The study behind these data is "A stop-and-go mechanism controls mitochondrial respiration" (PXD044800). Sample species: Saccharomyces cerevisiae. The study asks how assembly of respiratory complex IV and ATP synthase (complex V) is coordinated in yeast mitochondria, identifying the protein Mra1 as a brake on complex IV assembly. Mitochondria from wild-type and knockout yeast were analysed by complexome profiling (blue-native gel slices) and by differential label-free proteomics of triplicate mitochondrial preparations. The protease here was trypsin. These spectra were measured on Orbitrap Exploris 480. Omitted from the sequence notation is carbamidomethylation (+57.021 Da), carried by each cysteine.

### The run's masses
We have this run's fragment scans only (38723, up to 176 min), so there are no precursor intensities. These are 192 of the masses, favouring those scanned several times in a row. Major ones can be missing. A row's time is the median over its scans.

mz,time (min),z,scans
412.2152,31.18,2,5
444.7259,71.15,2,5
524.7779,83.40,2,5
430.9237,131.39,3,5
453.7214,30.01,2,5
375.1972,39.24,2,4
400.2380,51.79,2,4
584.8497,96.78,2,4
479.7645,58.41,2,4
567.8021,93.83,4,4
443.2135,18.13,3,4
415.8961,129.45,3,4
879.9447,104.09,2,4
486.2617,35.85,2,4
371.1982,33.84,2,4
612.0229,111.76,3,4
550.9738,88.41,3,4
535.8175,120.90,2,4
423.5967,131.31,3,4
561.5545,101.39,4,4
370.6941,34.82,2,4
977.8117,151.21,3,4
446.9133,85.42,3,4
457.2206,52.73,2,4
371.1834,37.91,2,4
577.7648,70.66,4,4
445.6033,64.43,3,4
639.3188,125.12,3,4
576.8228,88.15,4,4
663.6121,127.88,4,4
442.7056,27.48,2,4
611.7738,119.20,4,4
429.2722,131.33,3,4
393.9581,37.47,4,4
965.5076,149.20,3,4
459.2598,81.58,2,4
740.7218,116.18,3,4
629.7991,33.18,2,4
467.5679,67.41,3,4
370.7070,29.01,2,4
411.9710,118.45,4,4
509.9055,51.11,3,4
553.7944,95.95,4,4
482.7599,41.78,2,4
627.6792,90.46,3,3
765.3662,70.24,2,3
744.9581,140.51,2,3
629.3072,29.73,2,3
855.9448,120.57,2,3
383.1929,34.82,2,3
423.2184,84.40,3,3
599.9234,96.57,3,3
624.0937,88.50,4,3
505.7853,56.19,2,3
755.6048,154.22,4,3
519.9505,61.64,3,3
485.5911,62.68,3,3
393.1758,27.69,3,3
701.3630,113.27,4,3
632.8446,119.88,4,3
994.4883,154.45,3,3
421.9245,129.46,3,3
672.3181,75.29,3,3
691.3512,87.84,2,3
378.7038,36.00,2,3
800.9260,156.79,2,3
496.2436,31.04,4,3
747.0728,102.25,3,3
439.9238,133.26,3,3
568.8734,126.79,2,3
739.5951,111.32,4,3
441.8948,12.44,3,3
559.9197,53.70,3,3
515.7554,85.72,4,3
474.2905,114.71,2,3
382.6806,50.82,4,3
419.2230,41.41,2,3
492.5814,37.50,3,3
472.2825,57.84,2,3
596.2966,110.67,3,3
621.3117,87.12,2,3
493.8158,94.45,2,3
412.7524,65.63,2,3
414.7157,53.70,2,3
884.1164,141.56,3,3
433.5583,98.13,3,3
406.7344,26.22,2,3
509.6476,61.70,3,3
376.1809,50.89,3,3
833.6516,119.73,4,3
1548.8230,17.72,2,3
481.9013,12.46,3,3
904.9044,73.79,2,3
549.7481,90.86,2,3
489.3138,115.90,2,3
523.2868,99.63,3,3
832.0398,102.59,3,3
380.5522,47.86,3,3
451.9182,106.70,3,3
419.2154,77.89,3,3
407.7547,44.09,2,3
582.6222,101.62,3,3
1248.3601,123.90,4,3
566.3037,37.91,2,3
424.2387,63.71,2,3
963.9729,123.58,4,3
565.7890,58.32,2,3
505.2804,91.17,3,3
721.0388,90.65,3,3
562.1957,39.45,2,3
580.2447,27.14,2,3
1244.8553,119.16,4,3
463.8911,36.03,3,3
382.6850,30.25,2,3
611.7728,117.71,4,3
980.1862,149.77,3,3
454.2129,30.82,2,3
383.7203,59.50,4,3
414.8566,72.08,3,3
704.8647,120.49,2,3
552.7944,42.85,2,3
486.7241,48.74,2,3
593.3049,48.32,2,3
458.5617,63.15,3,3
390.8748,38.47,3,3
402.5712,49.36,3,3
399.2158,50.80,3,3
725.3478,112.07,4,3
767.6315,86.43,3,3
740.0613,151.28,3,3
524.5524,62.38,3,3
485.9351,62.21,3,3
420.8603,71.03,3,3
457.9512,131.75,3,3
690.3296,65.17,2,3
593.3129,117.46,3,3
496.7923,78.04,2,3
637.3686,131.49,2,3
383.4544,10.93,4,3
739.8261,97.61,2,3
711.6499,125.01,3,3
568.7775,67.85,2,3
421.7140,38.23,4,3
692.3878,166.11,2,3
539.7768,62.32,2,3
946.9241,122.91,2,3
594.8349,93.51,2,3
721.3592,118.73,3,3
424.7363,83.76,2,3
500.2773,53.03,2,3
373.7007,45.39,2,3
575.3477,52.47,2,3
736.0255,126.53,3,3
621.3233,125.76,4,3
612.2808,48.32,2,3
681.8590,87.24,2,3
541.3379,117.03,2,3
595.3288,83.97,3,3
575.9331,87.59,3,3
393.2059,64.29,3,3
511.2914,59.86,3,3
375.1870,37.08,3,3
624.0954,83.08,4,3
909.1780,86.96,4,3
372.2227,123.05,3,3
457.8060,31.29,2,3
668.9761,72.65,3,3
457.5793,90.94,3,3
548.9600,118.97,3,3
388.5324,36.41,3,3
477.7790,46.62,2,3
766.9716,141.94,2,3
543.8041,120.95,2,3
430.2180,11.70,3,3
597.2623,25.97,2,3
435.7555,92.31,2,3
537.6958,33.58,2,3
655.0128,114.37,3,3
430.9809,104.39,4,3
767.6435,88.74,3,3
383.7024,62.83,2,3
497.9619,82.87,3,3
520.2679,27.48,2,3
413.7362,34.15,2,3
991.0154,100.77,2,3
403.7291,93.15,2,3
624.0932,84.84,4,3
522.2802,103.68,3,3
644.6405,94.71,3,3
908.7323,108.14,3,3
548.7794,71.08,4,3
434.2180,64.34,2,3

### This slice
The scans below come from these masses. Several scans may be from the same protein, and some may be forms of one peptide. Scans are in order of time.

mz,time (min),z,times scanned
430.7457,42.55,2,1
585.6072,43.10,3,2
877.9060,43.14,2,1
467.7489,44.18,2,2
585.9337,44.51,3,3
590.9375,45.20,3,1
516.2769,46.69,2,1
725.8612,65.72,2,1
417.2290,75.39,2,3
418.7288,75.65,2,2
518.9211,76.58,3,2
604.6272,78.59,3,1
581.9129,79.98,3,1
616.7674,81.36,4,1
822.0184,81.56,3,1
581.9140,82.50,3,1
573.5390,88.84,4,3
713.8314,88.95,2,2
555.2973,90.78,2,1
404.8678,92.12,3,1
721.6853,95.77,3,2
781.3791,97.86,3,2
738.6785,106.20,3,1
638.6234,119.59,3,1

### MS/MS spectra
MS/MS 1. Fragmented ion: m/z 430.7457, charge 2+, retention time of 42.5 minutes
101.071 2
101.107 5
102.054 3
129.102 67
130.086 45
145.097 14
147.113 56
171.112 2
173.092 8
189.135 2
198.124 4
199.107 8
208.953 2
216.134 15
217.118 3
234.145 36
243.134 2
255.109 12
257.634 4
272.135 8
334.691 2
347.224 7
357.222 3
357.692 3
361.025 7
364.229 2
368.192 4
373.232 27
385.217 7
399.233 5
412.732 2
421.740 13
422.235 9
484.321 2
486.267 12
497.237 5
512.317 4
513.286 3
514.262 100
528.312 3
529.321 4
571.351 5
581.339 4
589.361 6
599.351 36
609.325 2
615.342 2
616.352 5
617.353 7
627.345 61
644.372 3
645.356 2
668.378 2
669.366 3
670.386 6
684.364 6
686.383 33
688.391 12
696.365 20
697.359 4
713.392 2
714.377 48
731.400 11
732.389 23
Best candidate: DRLELSK
Posterior probability: 99%
Alternatives: none
Identified fragments: 147.113 [y1 +K]; 234.145 [y2 +S]; 347.224 [y3 +L]; 589.361 [y5 +LE]; 373.232 [y6^2 +R]; 272.135 [b2 +DR]; 385.217 [b3 +L]; 514.262 [b4 +E]; 257.634 [b4^2]; 627.345 [b5 +L]; 714.377 [b6 +S]; 357.692 [b6^2]; 129.102 [y1-18]; 130.086 [y1-17]; 216.134 [y2-18]; 217.118 [y2-17]; 364.229 [y6-18^2]; 255.109 [b2-17]; 368.192 [b3-17]; 497.237 [b4-17]; 696.365 [b6-18]; 357.222 [a3]; 486.267 [a4]; 599.351 [a5]; 686.383 [a6]; 421.740 [precursor-18^2]; 422.235 [precursor-17^2]; 243.134 [int LE]; 399.233 [int RLE]; 512.317 [int RLEL]; 101.107 [imm. K]; 102.054 [imm. E]

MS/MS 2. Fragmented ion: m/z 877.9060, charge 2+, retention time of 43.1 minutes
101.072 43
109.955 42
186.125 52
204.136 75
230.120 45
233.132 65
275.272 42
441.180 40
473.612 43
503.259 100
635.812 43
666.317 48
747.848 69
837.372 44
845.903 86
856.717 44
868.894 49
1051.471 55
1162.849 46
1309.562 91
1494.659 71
Best candidate: M(ox)LGKEEEQQYGQNGK
Posterior probability: 90%
Alternatives: none
Identified fragments: 204.136 [y2 +GK]; 503.259 [y5 +GQN]; 666.317 [y6 +Y]; 1051.471 [y9 +EQQ]; 1494.659 [y13]; 747.848 [y13^2]; 1309.562 [b11]; 186.125 [y2-18]; 233.132 [a2]; 845.903 [precursor-64^2]; 868.894 [precursor-18^2]; 101.072 [imm. Q]

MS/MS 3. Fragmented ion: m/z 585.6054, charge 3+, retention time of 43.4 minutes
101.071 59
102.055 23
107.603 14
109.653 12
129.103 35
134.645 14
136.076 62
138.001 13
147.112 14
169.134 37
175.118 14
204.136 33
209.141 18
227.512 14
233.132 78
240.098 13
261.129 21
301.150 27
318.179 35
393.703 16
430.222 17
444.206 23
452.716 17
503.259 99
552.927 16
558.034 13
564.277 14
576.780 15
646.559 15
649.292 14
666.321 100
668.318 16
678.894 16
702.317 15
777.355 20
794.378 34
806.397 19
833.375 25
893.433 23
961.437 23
Same neutral mass as scan 2, in a different charge state and at about the same time. Shared peaks include that scan's y2, y5 and y6.
Best candidate: M(ox)LGKEEEQQYGQNGK
Posterior probability: 99%
Alternatives: none
Identified fragments: 147.112 [y1 +K]; 204.136 [y2 +G]; 318.179 [y3 +N]; 503.259 [y5 +GQ]; 666.321 [y6 +Y]; 794.378 [y7 +Q]; 261.129 [b2 +M(ox)L]; 833.375 [b7]; 961.437 [b8 +Q]; 129.103 [y1-18]; 301.150 [y3-17]; 649.292 [y6-17]; 777.355 [y7-17]; 233.132 [a2]; 564.277 [precursor-64^3]; 101.071 [imm. Q]; 102.055 [imm. E]; 136.076 [imm. Y]

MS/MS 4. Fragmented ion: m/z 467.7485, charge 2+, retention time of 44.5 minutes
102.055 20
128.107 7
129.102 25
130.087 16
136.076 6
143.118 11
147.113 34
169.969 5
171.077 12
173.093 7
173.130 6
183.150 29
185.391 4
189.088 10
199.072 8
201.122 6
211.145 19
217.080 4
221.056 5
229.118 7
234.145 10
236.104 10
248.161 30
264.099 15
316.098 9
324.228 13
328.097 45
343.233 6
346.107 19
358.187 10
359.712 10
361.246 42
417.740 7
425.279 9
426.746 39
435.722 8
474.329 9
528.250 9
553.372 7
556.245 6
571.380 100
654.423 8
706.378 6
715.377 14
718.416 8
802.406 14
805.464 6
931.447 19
Best candidate: ESM(ox)PILTK
Posterior probability: 99%
Alternatives: none
Identified fragments: 147.113 [y1 +K]; 248.161 [y2 +T]; 361.246 [y3 +L]; 474.329 [y4 +I]; 571.380 [y5 +P]; 718.416 [y6 +M(ox)]; 359.712 [y6^2]; 217.080 [b2 +ES]; 129.102 [y1-18]; 130.087 [y1-17]; 343.233 [y3-18]; 553.372 [y5-18]; 654.423 [y6-64]; 199.072 [b2-18]; 346.107 [b3-18]; 556.245 [b5-18]; 102.055 [a1]; 189.088 [a2]; 183.150 [int PI-28]; 211.145 [int PI]; 324.228 [int PIL]; 425.279 [int PILT]

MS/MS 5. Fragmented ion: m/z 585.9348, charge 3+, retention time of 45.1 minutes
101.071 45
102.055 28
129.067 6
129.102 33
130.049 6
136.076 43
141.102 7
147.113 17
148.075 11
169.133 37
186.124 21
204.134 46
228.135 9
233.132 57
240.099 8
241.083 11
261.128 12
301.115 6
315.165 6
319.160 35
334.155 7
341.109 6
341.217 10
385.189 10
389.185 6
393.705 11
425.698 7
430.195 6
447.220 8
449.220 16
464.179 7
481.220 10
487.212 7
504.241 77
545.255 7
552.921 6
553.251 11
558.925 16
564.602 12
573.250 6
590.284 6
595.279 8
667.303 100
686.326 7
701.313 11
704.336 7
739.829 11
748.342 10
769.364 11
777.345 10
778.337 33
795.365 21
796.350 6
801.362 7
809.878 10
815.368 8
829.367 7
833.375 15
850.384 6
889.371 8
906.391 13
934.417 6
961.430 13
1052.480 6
Against scan 2, this peptide measures about 0.99 Da heavier. The peaks in common include scan 2's y2. Shifted by that mass, divided by the ion's charge: that scan's y5 to 504.241, y6 to 667.303, y9 to 1052.480, y13^2 to 748.342.
Best candidate: M(ox)LGKEEEQQYGQN(deam)GK
Posterior probability: 99%
Alternatives: none
Identified fragments: 147.113 [y1 +K]; 204.134 [y2 +G]; 319.160 [y3 +N(deam)]; 447.220 [y4 +Q]; 504.241 [y5 +G]; 667.303 [y6 +Y]; 334.155 [y6^2]; 795.365 [y7 +Q]; 1052.480 [y9 +EQ]; 748.342 [y13^2]; 261.128 [b2 +M(ox)L]; 704.336 [b6]; 833.375 [b7 +E]; 961.430 [b8 +Q]; 481.220 [b8^2]; 545.255 [b9^2 +Q]; 129.102 [y1-18]; 186.124 [y2-18]; 430.195 [y4-17]; 487.212 [y5-17]; 778.337 [y7-17]; 906.391 [y8-17]; 739.829 [y13-17^2]; 686.326 [b6-18]; 815.368 [b7-18]; 796.350 [b14-18^2]; 233.132 [a2]; 564.602 [precursor-64^3]; 301.115 [int GQN(deam)]; 315.165 [int GKE]; 464.179 [int YGQN(deam)]; 101.071 [imm. Q]; 102.055 [imm. E]; 136.076 [imm. Y]

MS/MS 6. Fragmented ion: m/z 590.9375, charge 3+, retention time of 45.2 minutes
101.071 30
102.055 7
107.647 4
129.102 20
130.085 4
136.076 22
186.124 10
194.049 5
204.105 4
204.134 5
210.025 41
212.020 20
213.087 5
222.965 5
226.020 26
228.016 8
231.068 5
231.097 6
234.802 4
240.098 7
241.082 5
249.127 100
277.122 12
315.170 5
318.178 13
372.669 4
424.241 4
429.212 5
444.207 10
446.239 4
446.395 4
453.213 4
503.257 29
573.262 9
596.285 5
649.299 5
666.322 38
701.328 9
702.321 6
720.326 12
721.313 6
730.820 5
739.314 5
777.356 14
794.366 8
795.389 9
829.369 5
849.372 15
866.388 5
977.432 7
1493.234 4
Relative to scan 2, this peptide measures about 15.99 Da heavier. Recurring here: that scan's y2, y5 and y6.
Best candidate: M(diox)LGKEEEQQYGQNGK
Posterior probability: 90%
Alternatives: none
Identified fragments: 204.134 [y2 +GK]; 318.178 [y3 +N]; 446.239 [y4 +Q]; 503.257 [y5 +G]; 666.322 [y6 +Y]; 794.366 [y7 +Q]; 277.122 [b2 +M(diox)L]; 720.326 [b6]; 849.372 [b7 +E]; 977.432 [b8 +Q]; 129.102 [y1-18]; 130.085 [y1-17]; 186.124 [y2-18]; 429.212 [y4-17]; 649.299 [y6-17]; 777.356 [y7-17]; 453.213 [y8-17^2]; 795.389 [y14-18^2]; 573.262 [b5-18]; 702.321 [b6-18]; 249.127 [a2]; 444.207 [int GKEE]; 101.071 [imm. Q]; 102.055 [imm. E]; 136.076 [imm. Y]

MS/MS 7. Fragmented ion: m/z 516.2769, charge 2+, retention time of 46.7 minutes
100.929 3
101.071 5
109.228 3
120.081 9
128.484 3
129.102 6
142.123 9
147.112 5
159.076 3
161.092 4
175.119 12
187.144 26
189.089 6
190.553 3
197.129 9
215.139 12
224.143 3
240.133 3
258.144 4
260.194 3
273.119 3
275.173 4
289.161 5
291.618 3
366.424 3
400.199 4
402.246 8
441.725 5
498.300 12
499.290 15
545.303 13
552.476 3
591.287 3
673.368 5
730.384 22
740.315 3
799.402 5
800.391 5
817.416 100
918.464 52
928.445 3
Best candidate: ITSGQE(me)LNR
Posterior probability: 90%
Alternatives: none
Identified fragments: 175.119 [y1 +R]; 289.161 [y2 +N]; 402.246 [y3 +L]; 545.303 [y4 +E(me)]; 673.368 [y5 +Q]; 730.384 [y6 +G]; 817.416 [y7 +S]; 918.464 [y8 +T]; 215.139 [b2 +IT]; 799.402 [y7-18]; 800.391 [y7-17]; 197.129 [b2-18]; 187.144 [a2]; 161.092 [int TS-28]; 189.089 [int TS]; 273.119 [int SGQ]; 101.071 [imm. Q]

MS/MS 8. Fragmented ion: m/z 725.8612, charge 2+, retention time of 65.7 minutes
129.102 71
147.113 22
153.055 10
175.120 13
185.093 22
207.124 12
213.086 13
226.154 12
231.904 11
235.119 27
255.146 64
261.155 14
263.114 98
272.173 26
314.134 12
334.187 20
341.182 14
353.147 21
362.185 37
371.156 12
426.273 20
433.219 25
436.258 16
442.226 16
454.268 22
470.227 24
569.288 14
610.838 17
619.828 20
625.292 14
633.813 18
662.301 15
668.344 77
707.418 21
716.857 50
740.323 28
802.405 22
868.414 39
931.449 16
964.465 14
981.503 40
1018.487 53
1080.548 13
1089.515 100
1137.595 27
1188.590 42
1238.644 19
Best candidate: DPTGVLKDNYSNK
Posterior probability: 99%
Alternatives: none
Identified fragments: 147.113 [y1 +K]; 261.155 [y2 +N]; 625.292 [y5 +NYS]; 740.323 [y6 +D]; 868.414 [y7 +K]; 981.503 [y8 +L]; 1080.548 [y9 +V]; 1137.595 [y10 +G]; 569.288 [y10^2]; 1238.644 [y11 +T]; 619.828 [y11^2]; 668.344 [y12^2 +P]; 213.086 [b2 +DP]; 314.134 [b3 +T]; 371.156 [b4 +G]; 470.227 [b5 +V]; 129.102 [y1-18]; 964.465 [y8-17]; 353.147 [b4-18]; 185.093 [a2]; 442.226 [a5]; 716.857 [precursor-18^2]

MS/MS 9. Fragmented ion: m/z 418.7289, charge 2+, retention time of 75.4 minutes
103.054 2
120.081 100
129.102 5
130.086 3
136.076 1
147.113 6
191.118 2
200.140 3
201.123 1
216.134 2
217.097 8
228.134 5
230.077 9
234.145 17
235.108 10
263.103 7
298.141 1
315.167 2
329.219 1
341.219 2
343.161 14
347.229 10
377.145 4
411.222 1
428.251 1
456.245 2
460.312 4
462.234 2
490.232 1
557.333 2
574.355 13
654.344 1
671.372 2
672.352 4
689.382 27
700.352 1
Best candidate: FDNLLSK
Posterior probability: 99%
Alternatives: none
Identified fragments: 147.113 [y1 +K]; 234.145 [y2 +S]; 347.229 [y3 +L]; 460.312 [y4 +L]; 574.355 [y5 +N]; 689.382 [y6 +D]; 263.103 [b2 +FD]; 377.145 [b3 +N]; 490.232 [b4 +L]; 129.102 [y1-18]; 130.086 [y1-17]; 216.134 [y2-18]; 329.219 [y3-18]; 557.333 [y5-17]; 671.372 [y6-18]; 672.352 [y6-17]; 235.108 [a2]; 462.234 [a4]; 200.140 [int NL-28]; 201.123 [int LS]; 228.134 [int NL]; 230.077 [int DN]; 341.219 [int NLL]; 343.161 [int DNL]; 428.251 [int NLLS]; 456.245 [int DNLL]; 120.081 [imm. F]

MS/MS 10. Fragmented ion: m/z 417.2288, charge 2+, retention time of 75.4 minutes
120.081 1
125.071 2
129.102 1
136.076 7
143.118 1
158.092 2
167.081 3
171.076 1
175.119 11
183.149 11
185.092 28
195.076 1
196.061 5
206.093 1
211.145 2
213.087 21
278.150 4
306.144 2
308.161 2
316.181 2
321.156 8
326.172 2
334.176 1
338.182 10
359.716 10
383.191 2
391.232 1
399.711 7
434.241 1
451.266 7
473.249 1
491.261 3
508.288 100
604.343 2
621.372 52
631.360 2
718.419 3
Best candidate: DPIGLYR
Posterior probability: 99%
Alternatives: none
Identified fragments: 175.119 [y1 +R]; 338.182 [y2 +Y]; 451.266 [y3 +L]; 508.288 [y4 +G]; 621.372 [y5 +I]; 718.419 [y6 +P]; 359.716 [y6^2]; 213.087 [b2 +DP]; 326.172 [b3 +I]; 383.191 [b4 +G]; 158.092 [y1-17]; 321.156 [y2-17]; 434.241 [y3-17]; 491.261 [y4-17]; 604.343 [y5-17]; 195.076 [b2-18]; 308.161 [b3-18]; 185.092 [a2]; 183.149 [int PI-28]; 211.145 [int PI]; 334.176 [int GLY]; 136.076 [imm. Y]

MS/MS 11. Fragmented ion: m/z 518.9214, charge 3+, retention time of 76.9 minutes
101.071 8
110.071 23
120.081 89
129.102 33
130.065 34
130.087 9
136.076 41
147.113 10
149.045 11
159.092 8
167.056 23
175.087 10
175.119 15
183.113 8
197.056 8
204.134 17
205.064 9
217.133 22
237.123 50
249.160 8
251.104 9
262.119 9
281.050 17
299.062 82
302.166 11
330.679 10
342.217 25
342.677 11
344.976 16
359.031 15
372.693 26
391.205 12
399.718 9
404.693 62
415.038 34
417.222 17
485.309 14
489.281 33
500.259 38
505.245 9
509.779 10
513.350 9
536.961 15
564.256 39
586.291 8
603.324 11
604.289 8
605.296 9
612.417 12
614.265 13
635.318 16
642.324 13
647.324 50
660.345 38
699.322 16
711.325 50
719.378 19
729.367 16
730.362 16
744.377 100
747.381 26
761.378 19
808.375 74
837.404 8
Best candidate: KGGVFNGSPFM(ox)NQR
Posterior probability: 99%
Alternatives: none
Identified fragments: 175.119 [y1 +R]; 417.222 [y3 +NQ]; 564.256 [y4 +M(ox)]; 711.325 [y5 +F]; 808.375 [y6 +P]; 404.693 [y6^2]; 342.217 [b4]; 489.281 [b5 +F]; 603.324 [b6 +N]; 302.166 [b6^2]; 660.345 [b7 +G]; 330.679 [b7^2]; 747.381 [b8 +S]; 500.259 [y4-64]; 647.324 [y5-64]; 744.377 [y6-64]; 372.693 [y6-64^2]; 586.291 [b6-17]; 729.367 [b8-18]; 730.362 [b8-17]; 101.071 [imm. Q]; 120.081 [imm. F]

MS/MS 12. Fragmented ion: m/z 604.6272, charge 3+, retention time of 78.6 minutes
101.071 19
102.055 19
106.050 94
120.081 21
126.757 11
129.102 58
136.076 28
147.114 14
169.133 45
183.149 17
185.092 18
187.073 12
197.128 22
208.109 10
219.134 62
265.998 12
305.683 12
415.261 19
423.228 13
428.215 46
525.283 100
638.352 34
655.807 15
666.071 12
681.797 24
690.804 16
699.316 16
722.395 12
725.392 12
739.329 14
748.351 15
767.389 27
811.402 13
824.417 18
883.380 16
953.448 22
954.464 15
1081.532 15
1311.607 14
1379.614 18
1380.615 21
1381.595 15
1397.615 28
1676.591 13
Best candidate: KSPDPIEGEQNDSPVLS
Posterior probability: 99%
Alternatives: none
Identified fragments: 106.050 [y1 +S]; 219.134 [y2 +L]; 415.261 [y4 +PV]; 428.215 [b4]; 638.352 [b6 +PI]; 767.389 [b7 +E]; 824.417 [b8 +G]; 953.448 [b9 +E]; 1081.532 [b10 +Q]; 655.807 [b12^2 +ND]; 1397.615 [b13 +S]; 699.316 [b13^2]; 1379.614 [b13-18]; 1380.615 [b13-17]; 690.804 [b13-17^2]; 739.329 [b14-17^2]; 169.133 [int PV-28]; 185.092 [int SP]; 187.073 [int EG]; 197.128 [int PV]; 423.228 [int PDPI]; 101.071 [imm. Q]; 102.055 [imm. E]

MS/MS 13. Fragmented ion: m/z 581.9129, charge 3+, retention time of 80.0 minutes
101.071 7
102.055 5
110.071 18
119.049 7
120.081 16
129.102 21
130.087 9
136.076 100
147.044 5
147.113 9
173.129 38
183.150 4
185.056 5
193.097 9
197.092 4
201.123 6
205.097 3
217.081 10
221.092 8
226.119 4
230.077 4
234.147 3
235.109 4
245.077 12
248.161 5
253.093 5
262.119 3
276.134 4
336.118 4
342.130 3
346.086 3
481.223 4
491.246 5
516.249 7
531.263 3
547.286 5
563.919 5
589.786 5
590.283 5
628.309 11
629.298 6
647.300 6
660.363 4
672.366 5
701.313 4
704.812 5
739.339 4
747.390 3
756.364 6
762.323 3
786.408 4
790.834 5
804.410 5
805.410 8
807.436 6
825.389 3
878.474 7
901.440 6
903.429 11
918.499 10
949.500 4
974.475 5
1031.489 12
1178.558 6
Best candidate: YGDN(deam)DFGAFQHDQTK
Posterior probability: 98%
Alternatives: none
Identified fragments: 147.113 [y1 +K]; 248.161 [y2 +T]; 491.246 [y4 +DQ]; 628.309 [y5 +H]; 756.364 [y6 +Q]; 903.429 [y7 +F]; 974.475 [y8 +A]; 1031.489 [y9 +G]; 516.249 [y9^2]; 1178.558 [y10 +F]; 589.786 [y10^2]; 647.300 [y11^2 +D]; 704.812 [y12^2 +N(deam)]; 762.323 [y13^2 +D]; 790.834 [y14^2 +G]; 221.092 [b2 +YG]; 336.118 [b3 +D]; 129.102 [y1-18]; 130.087 [y1-17]; 739.339 [y6-17]; 193.097 [a2]; 205.097 [int FG]; 253.093 [int HD]; 276.134 [int FQ]; 346.086 [int DN(deam)D]; 101.071 [imm. Q]; 110.071 [imm. H]; 120.081 [imm. F]; 136.076 [imm. Y]; 590.283 [y10^2 M+1]

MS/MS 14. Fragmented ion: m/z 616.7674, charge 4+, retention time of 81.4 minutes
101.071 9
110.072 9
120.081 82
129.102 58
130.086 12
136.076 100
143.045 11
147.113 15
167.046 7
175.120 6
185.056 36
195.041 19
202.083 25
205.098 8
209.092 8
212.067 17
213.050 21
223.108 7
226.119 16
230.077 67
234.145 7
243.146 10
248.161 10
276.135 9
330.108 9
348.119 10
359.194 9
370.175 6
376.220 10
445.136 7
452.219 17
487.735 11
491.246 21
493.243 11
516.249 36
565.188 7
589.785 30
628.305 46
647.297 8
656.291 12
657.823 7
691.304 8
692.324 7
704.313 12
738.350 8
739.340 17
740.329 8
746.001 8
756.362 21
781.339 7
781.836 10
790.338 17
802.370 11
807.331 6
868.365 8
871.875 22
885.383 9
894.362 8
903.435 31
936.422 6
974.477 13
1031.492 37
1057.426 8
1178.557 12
Relative to scan 13, this peptide measures about 720.32 Da heavier. Shared peaks include that scan's y6, y7, y8, y9, y9^2, y10, y10^2 and y11^2.
Best candidate: DNYSNKYGDNDFGAFQHDQTK
Posterior probability: 99%
Alternatives: none
Identified fragments: 147.113 [y1 +K]; 248.161 [y2 +T]; 376.220 [y3 +Q]; 491.246 [y4 +D]; 628.305 [y5 +H]; 756.362 [y6 +Q]; 903.435 [y7 +F]; 452.219 [y7^2]; 974.477 [y8 +A]; 487.735 [y8^2]; 1031.492 [y9 +G]; 516.249 [y9^2]; 1178.557 [y10 +F]; 589.785 [y10^2]; 647.297 [y11^2 +D]; 704.313 [y12^2 +N]; 790.338 [y14^2 +GD]; 871.875 [y15^2 +Y]; 691.304 [y18^3 +SNK]; 230.077 [b2 +DN]; 885.383 [b7]; 1057.426 [b9 +GD]; 129.102 [y1-18]; 130.086 [y1-17]; 359.194 [y3-17]; 738.350 [y6-18]; 739.340 [y6-17]; 370.175 [y6-17^2]; 781.339 [y14-18^2]; 781.836 [y14-17^2]; 212.067 [b2-18]; 213.050 [b2-17]; 202.083 [a2]; 205.098 [int FG]; 243.146 [int NK]; 276.135 [int FQ]; 493.243 [int YSNK]; 101.071 [imm. Q]; 110.072 [imm. H]; 120.081 [imm. F]; 136.076 [imm. Y]

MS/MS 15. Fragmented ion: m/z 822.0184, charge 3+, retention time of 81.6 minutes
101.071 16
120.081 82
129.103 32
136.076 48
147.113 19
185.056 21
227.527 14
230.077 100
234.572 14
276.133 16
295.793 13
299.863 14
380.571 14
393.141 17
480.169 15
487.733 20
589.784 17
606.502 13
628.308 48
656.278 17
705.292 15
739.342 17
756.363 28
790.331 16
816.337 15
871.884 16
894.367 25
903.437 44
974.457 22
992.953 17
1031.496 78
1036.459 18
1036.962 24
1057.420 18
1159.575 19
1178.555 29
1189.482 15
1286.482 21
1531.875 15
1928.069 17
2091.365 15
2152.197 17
The same neutral mass as scan 14, at another charge and at about the same time. The peaks in common include that scan's y7, y8, y8^2, y9, y10, y10^2, y14^2 and y15^2.
Best candidate: DNYSNKYGDNDFGAFQHDQTK
Posterior probability: 99%
Alternatives: none
Identified fragments: 147.113 [y1 +K]; 628.308 [y5]; 756.363 [y6 +Q]; 903.437 [y7 +F]; 974.457 [y8 +A]; 487.733 [y8^2]; 1031.496 [y9 +G]; 1178.555 [y10 +F]; 589.784 [y10^2]; 790.331 [y14^2]; 871.884 [y15^2 +Y]; 992.953 [y17^2 +NK]; 1036.459 [y18^2 +S]; 230.077 [b2 +DN]; 393.141 [b3 +Y]; 480.169 [b4 +S]; 1057.420 [b9]; 1286.482 [b11 +ND]; 129.103 [y1-18]; 739.342 [y6-17]; 705.292 [b6-17]; 816.337 [precursor-17^3]; 276.133 [int FQ]; 101.071 [imm. Q]; 120.081 [imm. F]; 136.076 [imm. Y]; 1036.962 [y18^2 M+1]

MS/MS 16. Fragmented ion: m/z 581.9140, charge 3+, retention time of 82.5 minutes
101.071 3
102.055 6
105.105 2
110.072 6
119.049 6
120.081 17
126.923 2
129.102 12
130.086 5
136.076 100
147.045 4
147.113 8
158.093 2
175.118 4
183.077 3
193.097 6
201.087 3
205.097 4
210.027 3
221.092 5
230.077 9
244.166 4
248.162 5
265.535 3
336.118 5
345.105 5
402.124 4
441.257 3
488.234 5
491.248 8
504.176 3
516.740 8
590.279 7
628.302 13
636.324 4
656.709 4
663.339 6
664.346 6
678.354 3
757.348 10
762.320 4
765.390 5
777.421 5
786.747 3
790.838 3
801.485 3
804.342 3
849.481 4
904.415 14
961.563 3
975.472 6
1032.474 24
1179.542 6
Same precursor as scan 13, but 3 min later. A modification may sit on another residue here, which would move the fragments between the two sites. Recurring here: scan 13's b2, b3, y1, y2, y4, y5, y13^2 and y14^2.
Best candidate: YGDNDFGAFQ(deam)HDQTK
Posterior probability: 99%
Alternatives: none
Identified fragments: 147.113 [y1 +K]; 248.162 [y2 +T]; 491.248 [y4 +DQ]; 628.302 [y5 +H]; 757.348 [y6 +Q(deam)]; 904.415 [y7 +F]; 975.472 [y8 +A]; 488.234 [y8^2]; 1032.474 [y9 +G]; 516.740 [y9^2]; 1179.542 [y10 +F]; 590.279 [y10^2]; 762.320 [y13^2 +DND]; 790.838 [y14^2 +G]; 221.092 [b2 +YG]; 336.118 [b3 +D]; 129.102 [y1-18]; 130.086 [y1-17]; 193.097 [a2]; 205.097 [int FG]; 230.077 [int DN]; 345.105 [int DND]; 402.124 [int GDND]; 101.071 [imm. Q]; 110.072 [imm. H]; 120.081 [imm. F]; 136.076 [imm. Y]

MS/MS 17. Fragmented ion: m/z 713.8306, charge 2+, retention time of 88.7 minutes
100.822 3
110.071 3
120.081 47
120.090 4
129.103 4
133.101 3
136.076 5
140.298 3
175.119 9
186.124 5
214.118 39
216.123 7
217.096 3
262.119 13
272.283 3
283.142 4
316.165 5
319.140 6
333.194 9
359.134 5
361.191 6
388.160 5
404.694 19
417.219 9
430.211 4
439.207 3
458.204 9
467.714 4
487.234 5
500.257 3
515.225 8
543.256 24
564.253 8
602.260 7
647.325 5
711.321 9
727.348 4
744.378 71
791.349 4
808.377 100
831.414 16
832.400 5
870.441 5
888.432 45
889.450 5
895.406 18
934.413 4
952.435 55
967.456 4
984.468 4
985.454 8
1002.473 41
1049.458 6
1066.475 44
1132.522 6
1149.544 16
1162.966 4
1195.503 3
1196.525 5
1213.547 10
Compared with scan 11, the neutral mass is about 128.10 Da lighter. The peaks in common include scan 11's y1, y3, y4, y5, y6 and y6^2. Moved by the same mass: that scan's b4 to 214.118 (b3 here), b5 to 361.191 (b4 here).
Best candidate: GGVFNGSPFM(ox)NQR
Posterior probability: 99%
Alternatives: none
Identified fragments: 175.119 [y1 +R]; 417.219 [y3 +NQ]; 564.253 [y4 +M(ox)]; 711.321 [y5 +F]; 808.377 [y6 +P]; 404.694 [y6^2]; 895.406 [y7 +S]; 952.435 [y8 +G]; 1066.475 [y9 +N]; 1213.547 [y10 +F]; 214.118 [b3 +GGV]; 361.191 [b4 +F]; 500.257 [y4-64]; 647.325 [y5-64]; 744.378 [y6-64]; 791.349 [y6-17]; 831.414 [y7-64]; 439.207 [y7-18^2]; 888.432 [y8-64]; 934.413 [y8-18]; 467.714 [y8-18^2]; 1002.473 [y9-64]; 1049.458 [y9-17]; 1149.544 [y10-64]; 1196.525 [y10-17]; 458.204 [b5-17]; 515.225 [b6-17]; 602.260 [b7-17]; 186.124 [a3]; 333.194 [a4]; 262.119 [int FN]; 319.140 [int FNG]; 120.081 [imm. F]

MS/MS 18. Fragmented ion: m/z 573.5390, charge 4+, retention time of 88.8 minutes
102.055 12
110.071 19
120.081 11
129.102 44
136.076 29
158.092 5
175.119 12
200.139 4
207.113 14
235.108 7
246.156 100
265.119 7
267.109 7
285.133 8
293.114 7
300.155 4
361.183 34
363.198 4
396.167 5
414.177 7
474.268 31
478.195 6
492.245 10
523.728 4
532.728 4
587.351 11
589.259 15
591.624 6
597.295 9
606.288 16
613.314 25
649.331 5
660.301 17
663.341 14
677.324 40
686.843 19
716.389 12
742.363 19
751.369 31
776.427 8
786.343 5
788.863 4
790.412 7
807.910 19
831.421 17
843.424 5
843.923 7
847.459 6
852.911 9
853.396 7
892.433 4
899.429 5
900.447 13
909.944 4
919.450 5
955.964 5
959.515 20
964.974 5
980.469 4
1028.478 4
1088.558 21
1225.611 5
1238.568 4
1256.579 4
Best candidate: KAYENAIEFHEKDELLDAR
Posterior probability: 99%
Alternatives: none
Identified fragments: 175.119 [y1 +R]; 246.156 [y2 +A]; 361.183 [y3 +D]; 474.268 [y4 +L]; 587.351 [y5 +L]; 716.389 [y6 +E]; 831.421 [y7 +D]; 959.515 [y8 +K]; 1088.558 [y9 +E]; 1225.611 [y10 +H]; 613.314 [y10^2]; 686.843 [y11^2 +F]; 751.369 [y12^2 +E]; 807.910 [y13^2 +I]; 843.424 [y14^2 +A]; 900.447 [y15^2 +N]; 964.974 [y16^2 +E]; 200.139 [b2 +KA]; 363.198 [b3 +Y]; 492.245 [b4 +E]; 606.288 [b5 +N]; 677.324 [b6 +A]; 790.412 [b7 +I]; 919.450 [b8 +E]; 158.092 [y1-17]; 742.363 [y12-18^2]; 955.964 [y16-18^2]; 589.259 [b5-17]; 660.301 [b6-17]; 649.331 [a6]; 207.113 [int AY-28]; 235.108 [int AY]; 265.119 [int YE-28]; 267.109 [int HE]; 285.133 [int FH]; 293.114 [int YE]; 300.155 [int LDA]; 396.167 [int EFH-18]; 414.177 [int EFH]; 478.195 [int AYEN]; 102.055 [imm. E]; 110.071 [imm. H]; 120.081 [imm. F]; 136.076 [imm. Y]; 843.923 [y14^2 M+1]

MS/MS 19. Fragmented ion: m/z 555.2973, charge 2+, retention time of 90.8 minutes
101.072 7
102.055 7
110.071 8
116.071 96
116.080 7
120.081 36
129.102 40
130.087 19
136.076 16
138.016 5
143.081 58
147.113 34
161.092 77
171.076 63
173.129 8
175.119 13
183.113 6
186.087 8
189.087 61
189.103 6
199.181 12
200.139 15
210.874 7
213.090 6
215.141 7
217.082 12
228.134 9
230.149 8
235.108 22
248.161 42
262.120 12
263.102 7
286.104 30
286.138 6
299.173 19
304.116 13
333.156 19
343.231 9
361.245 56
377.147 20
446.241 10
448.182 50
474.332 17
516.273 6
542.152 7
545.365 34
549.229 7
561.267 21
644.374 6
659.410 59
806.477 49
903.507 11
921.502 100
Best candidate: unidentified

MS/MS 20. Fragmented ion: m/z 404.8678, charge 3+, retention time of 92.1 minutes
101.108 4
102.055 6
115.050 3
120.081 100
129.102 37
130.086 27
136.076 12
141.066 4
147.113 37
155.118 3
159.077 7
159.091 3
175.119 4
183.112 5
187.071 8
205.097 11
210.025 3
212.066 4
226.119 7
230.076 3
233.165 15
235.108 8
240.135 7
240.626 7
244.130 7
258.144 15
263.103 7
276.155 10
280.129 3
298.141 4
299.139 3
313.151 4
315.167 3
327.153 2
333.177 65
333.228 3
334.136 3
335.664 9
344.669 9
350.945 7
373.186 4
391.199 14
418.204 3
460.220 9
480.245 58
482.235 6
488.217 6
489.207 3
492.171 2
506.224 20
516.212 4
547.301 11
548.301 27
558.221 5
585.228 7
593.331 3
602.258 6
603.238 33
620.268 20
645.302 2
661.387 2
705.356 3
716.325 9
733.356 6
Best candidate: KDFDNLFGEK
Posterior probability: 99%
Alternatives: none
Identified fragments: 147.113 [y1 +K]; 276.155 [y2 +E]; 333.177 [y3 +G]; 480.245 [y4 +F]; 240.626 [y4^2]; 593.331 [y5 +L]; 244.130 [b2 +KD]; 391.199 [b3 +F]; 506.224 [b4 +D]; 620.268 [b5 +N]; 733.356 [b6 +L]; 129.102 [y1-18]; 130.086 [y1-17]; 258.144 [y2-18]; 315.167 [y3-18]; 226.119 [b2-18]; 373.186 [b3-18]; 488.217 [b4-18]; 602.258 [b5-18]; 603.238 [b5-17]; 716.325 [b6-17]; 460.220 [b8-18^2]; 101.108 [a1]; 705.356 [a6]; 159.077 [int GE-28]; 187.071 [int GE]; 205.097 [int FG]; 230.076 [int DN]; 235.108 [int DF-28]; 263.103 [int DF]; 492.171 [int DFDN]; 102.055 [imm. E]; 120.081 [imm. F]

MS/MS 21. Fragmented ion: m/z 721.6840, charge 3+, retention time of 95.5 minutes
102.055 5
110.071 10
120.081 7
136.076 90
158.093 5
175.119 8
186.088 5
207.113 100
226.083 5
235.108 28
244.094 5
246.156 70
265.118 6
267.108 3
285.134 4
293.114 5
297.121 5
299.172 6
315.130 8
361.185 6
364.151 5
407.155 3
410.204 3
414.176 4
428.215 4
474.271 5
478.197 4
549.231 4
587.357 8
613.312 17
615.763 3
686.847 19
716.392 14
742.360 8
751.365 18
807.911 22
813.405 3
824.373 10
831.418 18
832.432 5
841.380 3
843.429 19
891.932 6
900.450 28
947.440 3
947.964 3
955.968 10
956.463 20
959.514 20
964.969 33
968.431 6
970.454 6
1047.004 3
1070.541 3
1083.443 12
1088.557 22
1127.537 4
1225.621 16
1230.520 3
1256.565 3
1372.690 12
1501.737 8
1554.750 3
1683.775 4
Against scan 18, the neutral mass is about 128.10 Da lighter. Recurring here: scan 18's y10, y10^2, y11^2, y12^2, y13^2, y14^2, y15^2 and y16^2. Moved by the same mass: that scan's b3 to 235.108 (b2 here), b4 to 364.151 (b3 here), b5 to 478.197 (b4 here), b6 to 549.231 (b5 here).
Best candidate: AYENAIEFHEKDELLDAR
Posterior probability: 99%
Alternatives: none
Identified fragments: 175.119 [y1 +R]; 246.156 [y2 +A]; 361.185 [y3 +D]; 474.271 [y4 +L]; 587.357 [y5 +L]; 716.392 [y6 +E]; 831.418 [y7 +D]; 959.514 [y8 +K]; 1088.557 [y9 +E]; 1225.621 [y10 +H]; 613.312 [y10^2]; 1372.690 [y11 +F]; 686.847 [y11^2]; 1501.737 [y12 +E]; 751.365 [y12^2]; 807.911 [y13^2 +I]; 843.429 [y14^2 +A]; 900.450 [y15^2 +N]; 964.969 [y16^2 +E]; 235.108 [b2 +AY]; 364.151 [b3 +E]; 478.197 [b4 +N]; 549.231 [b5 +A]; 158.093 [y1-17]; 813.405 [y7-18]; 1070.541 [y9-18]; 742.360 [y12-18^2]; 891.932 [y15-17^2]; 955.968 [y16-18^2]; 956.463 [y16-17^2]; 207.113 [a2]; 186.088 [int NA]; 226.083 [int EN-18]; 244.094 [int EN]; 265.118 [int YE-28]; 267.108 [int HE]; 285.134 [int FH]; 293.114 [int YE]; 297.121 [int ENA-18]; 299.172 [int NAI]; 315.130 [int ENA]; 407.155 [int YEN]; 414.176 [int EFH]; 428.215 [int ENAI]; 102.055 [imm. E]; 110.071 [imm. H]; 120.081 [imm. F]; 136.076 [imm. Y]

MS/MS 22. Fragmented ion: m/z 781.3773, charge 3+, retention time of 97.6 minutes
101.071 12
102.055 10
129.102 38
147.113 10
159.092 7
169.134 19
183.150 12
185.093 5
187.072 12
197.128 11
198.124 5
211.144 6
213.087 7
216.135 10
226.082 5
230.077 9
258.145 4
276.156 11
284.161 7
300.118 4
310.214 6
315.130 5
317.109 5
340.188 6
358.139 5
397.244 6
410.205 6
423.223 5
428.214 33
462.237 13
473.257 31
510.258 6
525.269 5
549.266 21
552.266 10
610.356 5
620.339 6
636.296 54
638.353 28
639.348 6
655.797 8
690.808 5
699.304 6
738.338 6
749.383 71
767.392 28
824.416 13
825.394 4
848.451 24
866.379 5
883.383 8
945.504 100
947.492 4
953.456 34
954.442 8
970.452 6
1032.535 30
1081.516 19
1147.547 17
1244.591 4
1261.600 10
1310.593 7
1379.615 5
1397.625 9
Relative to scan 12, this peptide measures about 530.25 Da heavier. Recurring here: that scan's b6, b7, b8, b9, b10, b12^2, b13 and b13^2. Shifted by that mass: that scan's y1 to 636.296 (y5 here), y2 to 749.383 (y6 here), y4 to 945.504 (y8 here).
Best candidate: KSPDPIEGEQNDSPVLSSWEK
Posterior probability: 99%
Alternatives: none
Identified fragments: 147.113 [y1 +K]; 276.156 [y2 +E]; 462.237 [y3 +W]; 549.266 [y4 +S]; 636.296 [y5 +S]; 749.383 [y6 +L]; 848.451 [y7 +V]; 945.504 [y8 +P]; 473.257 [y8^2]; 1032.535 [y9 +S]; 1261.600 [y11 +ND]; 216.135 [b2 +KS]; 428.214 [b4 +PD]; 525.269 [b5 +P]; 638.353 [b6 +I]; 767.392 [b7 +E]; 824.416 [b8 +G]; 953.456 [b9 +E]; 1081.516 [b10 +Q]; 1310.593 [b12 +ND]; 655.797 [b12^2]; 1397.625 [b13 +S]; 699.304 [b13^2]; 129.102 [y1-18]; 258.145 [y2-18]; 1244.591 [y11-17]; 198.124 [b2-18]; 410.205 [b4-18]; 620.339 [b6-18]; 1379.615 [b13-18]; 690.808 [b13-17^2]; 610.356 [a6]; 169.134 [int PV-28]; 183.150 [int PI-28]; 185.093 [int SP]; 187.072 [int EG]; 197.128 [int PV]; 211.144 [int PI]; 213.087 [int PD]; 230.077 [int ND]; 284.161 [int SPV]; 300.118 [int SPD]; 310.214 [int PVL]; 315.130 [int GEQ]; 317.109 [int NDS]; 340.188 [int PIE]; 358.139 [int QND]; 397.244 [int SPVL]; 423.223 [int PDPI]; 552.266 [int PDPIE]; 101.071 [imm. Q]; 102.055 [imm. E]; 159.092 [imm. W]

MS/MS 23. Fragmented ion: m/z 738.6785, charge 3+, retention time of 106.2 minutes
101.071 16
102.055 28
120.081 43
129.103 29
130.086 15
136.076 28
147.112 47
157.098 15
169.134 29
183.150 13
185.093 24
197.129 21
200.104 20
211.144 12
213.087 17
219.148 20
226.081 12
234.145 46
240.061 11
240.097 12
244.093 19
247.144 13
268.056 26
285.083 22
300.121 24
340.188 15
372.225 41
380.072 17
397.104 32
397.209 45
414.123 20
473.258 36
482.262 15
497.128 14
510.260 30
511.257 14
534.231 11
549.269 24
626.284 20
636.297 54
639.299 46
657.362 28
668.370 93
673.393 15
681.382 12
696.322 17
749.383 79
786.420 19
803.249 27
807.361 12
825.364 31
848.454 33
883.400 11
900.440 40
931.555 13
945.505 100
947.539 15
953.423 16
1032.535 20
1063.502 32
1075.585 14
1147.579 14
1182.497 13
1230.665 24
Against scan 22, the neutral mass is about 128.10 Da lighter. Recurring here: that scan's y1, y4, y5, y6, y7, y8, y8^2 and y9. Moved by the same mass: that scan's b4 to 300.121 (b3 here), b6 to 510.260 (b5 here), b7 to 639.299 (b6 here), b8 to 696.322 (b7 here), b9 to 825.364 (b8 here).
Best candidate: SPDPIEGEQNDSPVLSSWEK
Posterior probability: 98%
Alternatives: none
Identified fragments: 147.112 [y1 +K]; 549.269 [y4 +SWE]; 636.297 [y5 +S]; 749.383 [y6 +L]; 848.454 [y7 +V]; 945.505 [y8 +P]; 473.258 [y8^2]; 1032.535 [y9 +S]; 1147.579 [y10 +D]; 185.093 [b2 +SP]; 300.121 [b3 +D]; 510.260 [b5 +PI]; 639.299 [b6 +E]; 696.322 [b7 +G]; 825.364 [b8 +E]; 953.423 [b9 +Q]; 1182.497 [b11 +ND]; 129.103 [y1-18]; 130.086 [y1-17]; 900.440 [y16-18^2]; 807.361 [b8-18]; 157.098 [a2]; 482.262 [a5]; 169.134 [int PV-28]; 183.150 [int PI-28]; 197.129 [int PV]; 211.144 [int PI]; 213.087 [int PD]; 340.188 [int PIE]; 397.209 [int PIEG]; 101.071 [imm. Q]; 102.055 [imm. E]

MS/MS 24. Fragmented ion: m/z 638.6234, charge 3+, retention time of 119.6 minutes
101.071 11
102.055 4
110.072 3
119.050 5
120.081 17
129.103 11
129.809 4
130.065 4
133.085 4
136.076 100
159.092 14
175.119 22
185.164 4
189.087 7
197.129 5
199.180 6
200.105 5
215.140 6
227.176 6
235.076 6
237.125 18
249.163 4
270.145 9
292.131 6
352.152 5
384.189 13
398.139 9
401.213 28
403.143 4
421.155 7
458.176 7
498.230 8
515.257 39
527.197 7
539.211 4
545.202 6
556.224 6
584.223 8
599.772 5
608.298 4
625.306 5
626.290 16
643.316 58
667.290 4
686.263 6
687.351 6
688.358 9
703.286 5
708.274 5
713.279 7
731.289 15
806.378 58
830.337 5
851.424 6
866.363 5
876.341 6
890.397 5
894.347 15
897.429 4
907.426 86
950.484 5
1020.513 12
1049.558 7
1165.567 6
Best candidate: WSM(ox)YFYITYQNPER
Posterior probability: 99%
Alternatives: none
Identified fragments: 175.119 [y1 +R]; 401.213 [y3 +PE]; 515.257 [y4 +N]; 643.316 [y5 +Q]; 806.378 [y6 +Y]; 907.426 [y7 +T]; 1020.513 [y8 +I]; 421.155 [b3 +WSM(ox)]; 584.223 [b4 +Y]; 731.289 [b5 +F]; 894.347 [b6 +Y]; 384.189 [y3-17]; 498.230 [y4-17]; 625.306 [y5-18]; 626.290 [y5-17]; 890.397 [y7-17]; 1165.567 [y9-18]; 403.143 [b3-18]; 667.290 [b5-64]; 713.279 [b5-18]; 876.341 [b6-18]; 556.224 [a4]; 703.286 [a5]; 197.129 [int IT-18]; 215.140 [int IT]; 235.076 [int SM(ox)]; 292.131 [int YQ]; 398.139 [int SM(ox)Y]; 458.176 [int M(ox)YF]; 545.202 [int SM(ox)YF]; 101.071 [imm. Q]; 102.055 [imm. E]; 120.081 [imm. F]; 136.076 [imm. Y]; 159.092 [imm. W]

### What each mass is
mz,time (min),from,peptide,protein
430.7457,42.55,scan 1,DRLELSK,YIL077C
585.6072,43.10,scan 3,M(ox)LGKEEEQQYGQNGK,YIL077C
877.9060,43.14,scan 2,M(ox)LGKEEEQQYGQNGK,YIL077C
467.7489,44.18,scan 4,ESM(ox)PILTK,BI2
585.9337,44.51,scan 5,M(ox)LGKEEEQQYGQN(deam)GK,YIL077C
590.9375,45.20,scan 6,M(diox)LGKEEEQQYGQNGK,YIL077C
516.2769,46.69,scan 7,ITSGQE(me)LNR,GGC1
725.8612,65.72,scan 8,DPTGVLKDNYSNK,YIL077C
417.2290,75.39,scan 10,DPIGLYR,YIL077C
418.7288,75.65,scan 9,FDNLLSK,GGC1
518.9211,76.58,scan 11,KGGVFNGSPFM(ox)NQR,YIL077C
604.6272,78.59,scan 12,KSPDPIEGEQNDSPVLS,YIL077C
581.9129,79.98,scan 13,YGDN(deam)DFGAFQHDQTK,YIL077C
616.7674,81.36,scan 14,DNYSNKYGDNDFGAFQHDQTK,YIL077C
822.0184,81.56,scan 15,DNYSNKYGDNDFGAFQHDQTK,YIL077C
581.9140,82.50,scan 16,YGDNDFGAFQ(deam)HDQTK,YIL077C
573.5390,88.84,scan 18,KAYENAIEFHEKDELLDAR,YIL077C
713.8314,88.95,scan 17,GGVFNGSPFM(ox)NQR,YIL077C
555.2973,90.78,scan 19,unassigned,-
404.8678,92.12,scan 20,KDFDNLFGEK,GGC1
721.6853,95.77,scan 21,AYENAIEFHEKDELLDAR,YIL077C
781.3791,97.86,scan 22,KSPDPIEGEQNDSPVLSSWEK,YIL077C
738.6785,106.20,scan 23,SPDPIEGEQNDSPVLSSWEK,YIL077C
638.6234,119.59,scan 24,WSM(ox)YFYITYQNPER,YIL077C

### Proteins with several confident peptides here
- Scans 1, 2, 3, 5, 6, 8, 10, 11, 12, 13, 14, 15, 16, 17, 18, 21, 22, 23 and 24: 14 peptides of PUP1 protein homolog (YIL077C, P40508). These scans cover residues 1-15, 31-56, 127-154, 177-190, 204-224 and 229-249 of its 320 residues.
- Scans 7, 9 and 20: 3 peptides of Mitochondrial GTP/GDP carrier protein 1 (GGC1, P38988). These scans cover residues 45-53, 106-115 and 294-300 of its 300 residues.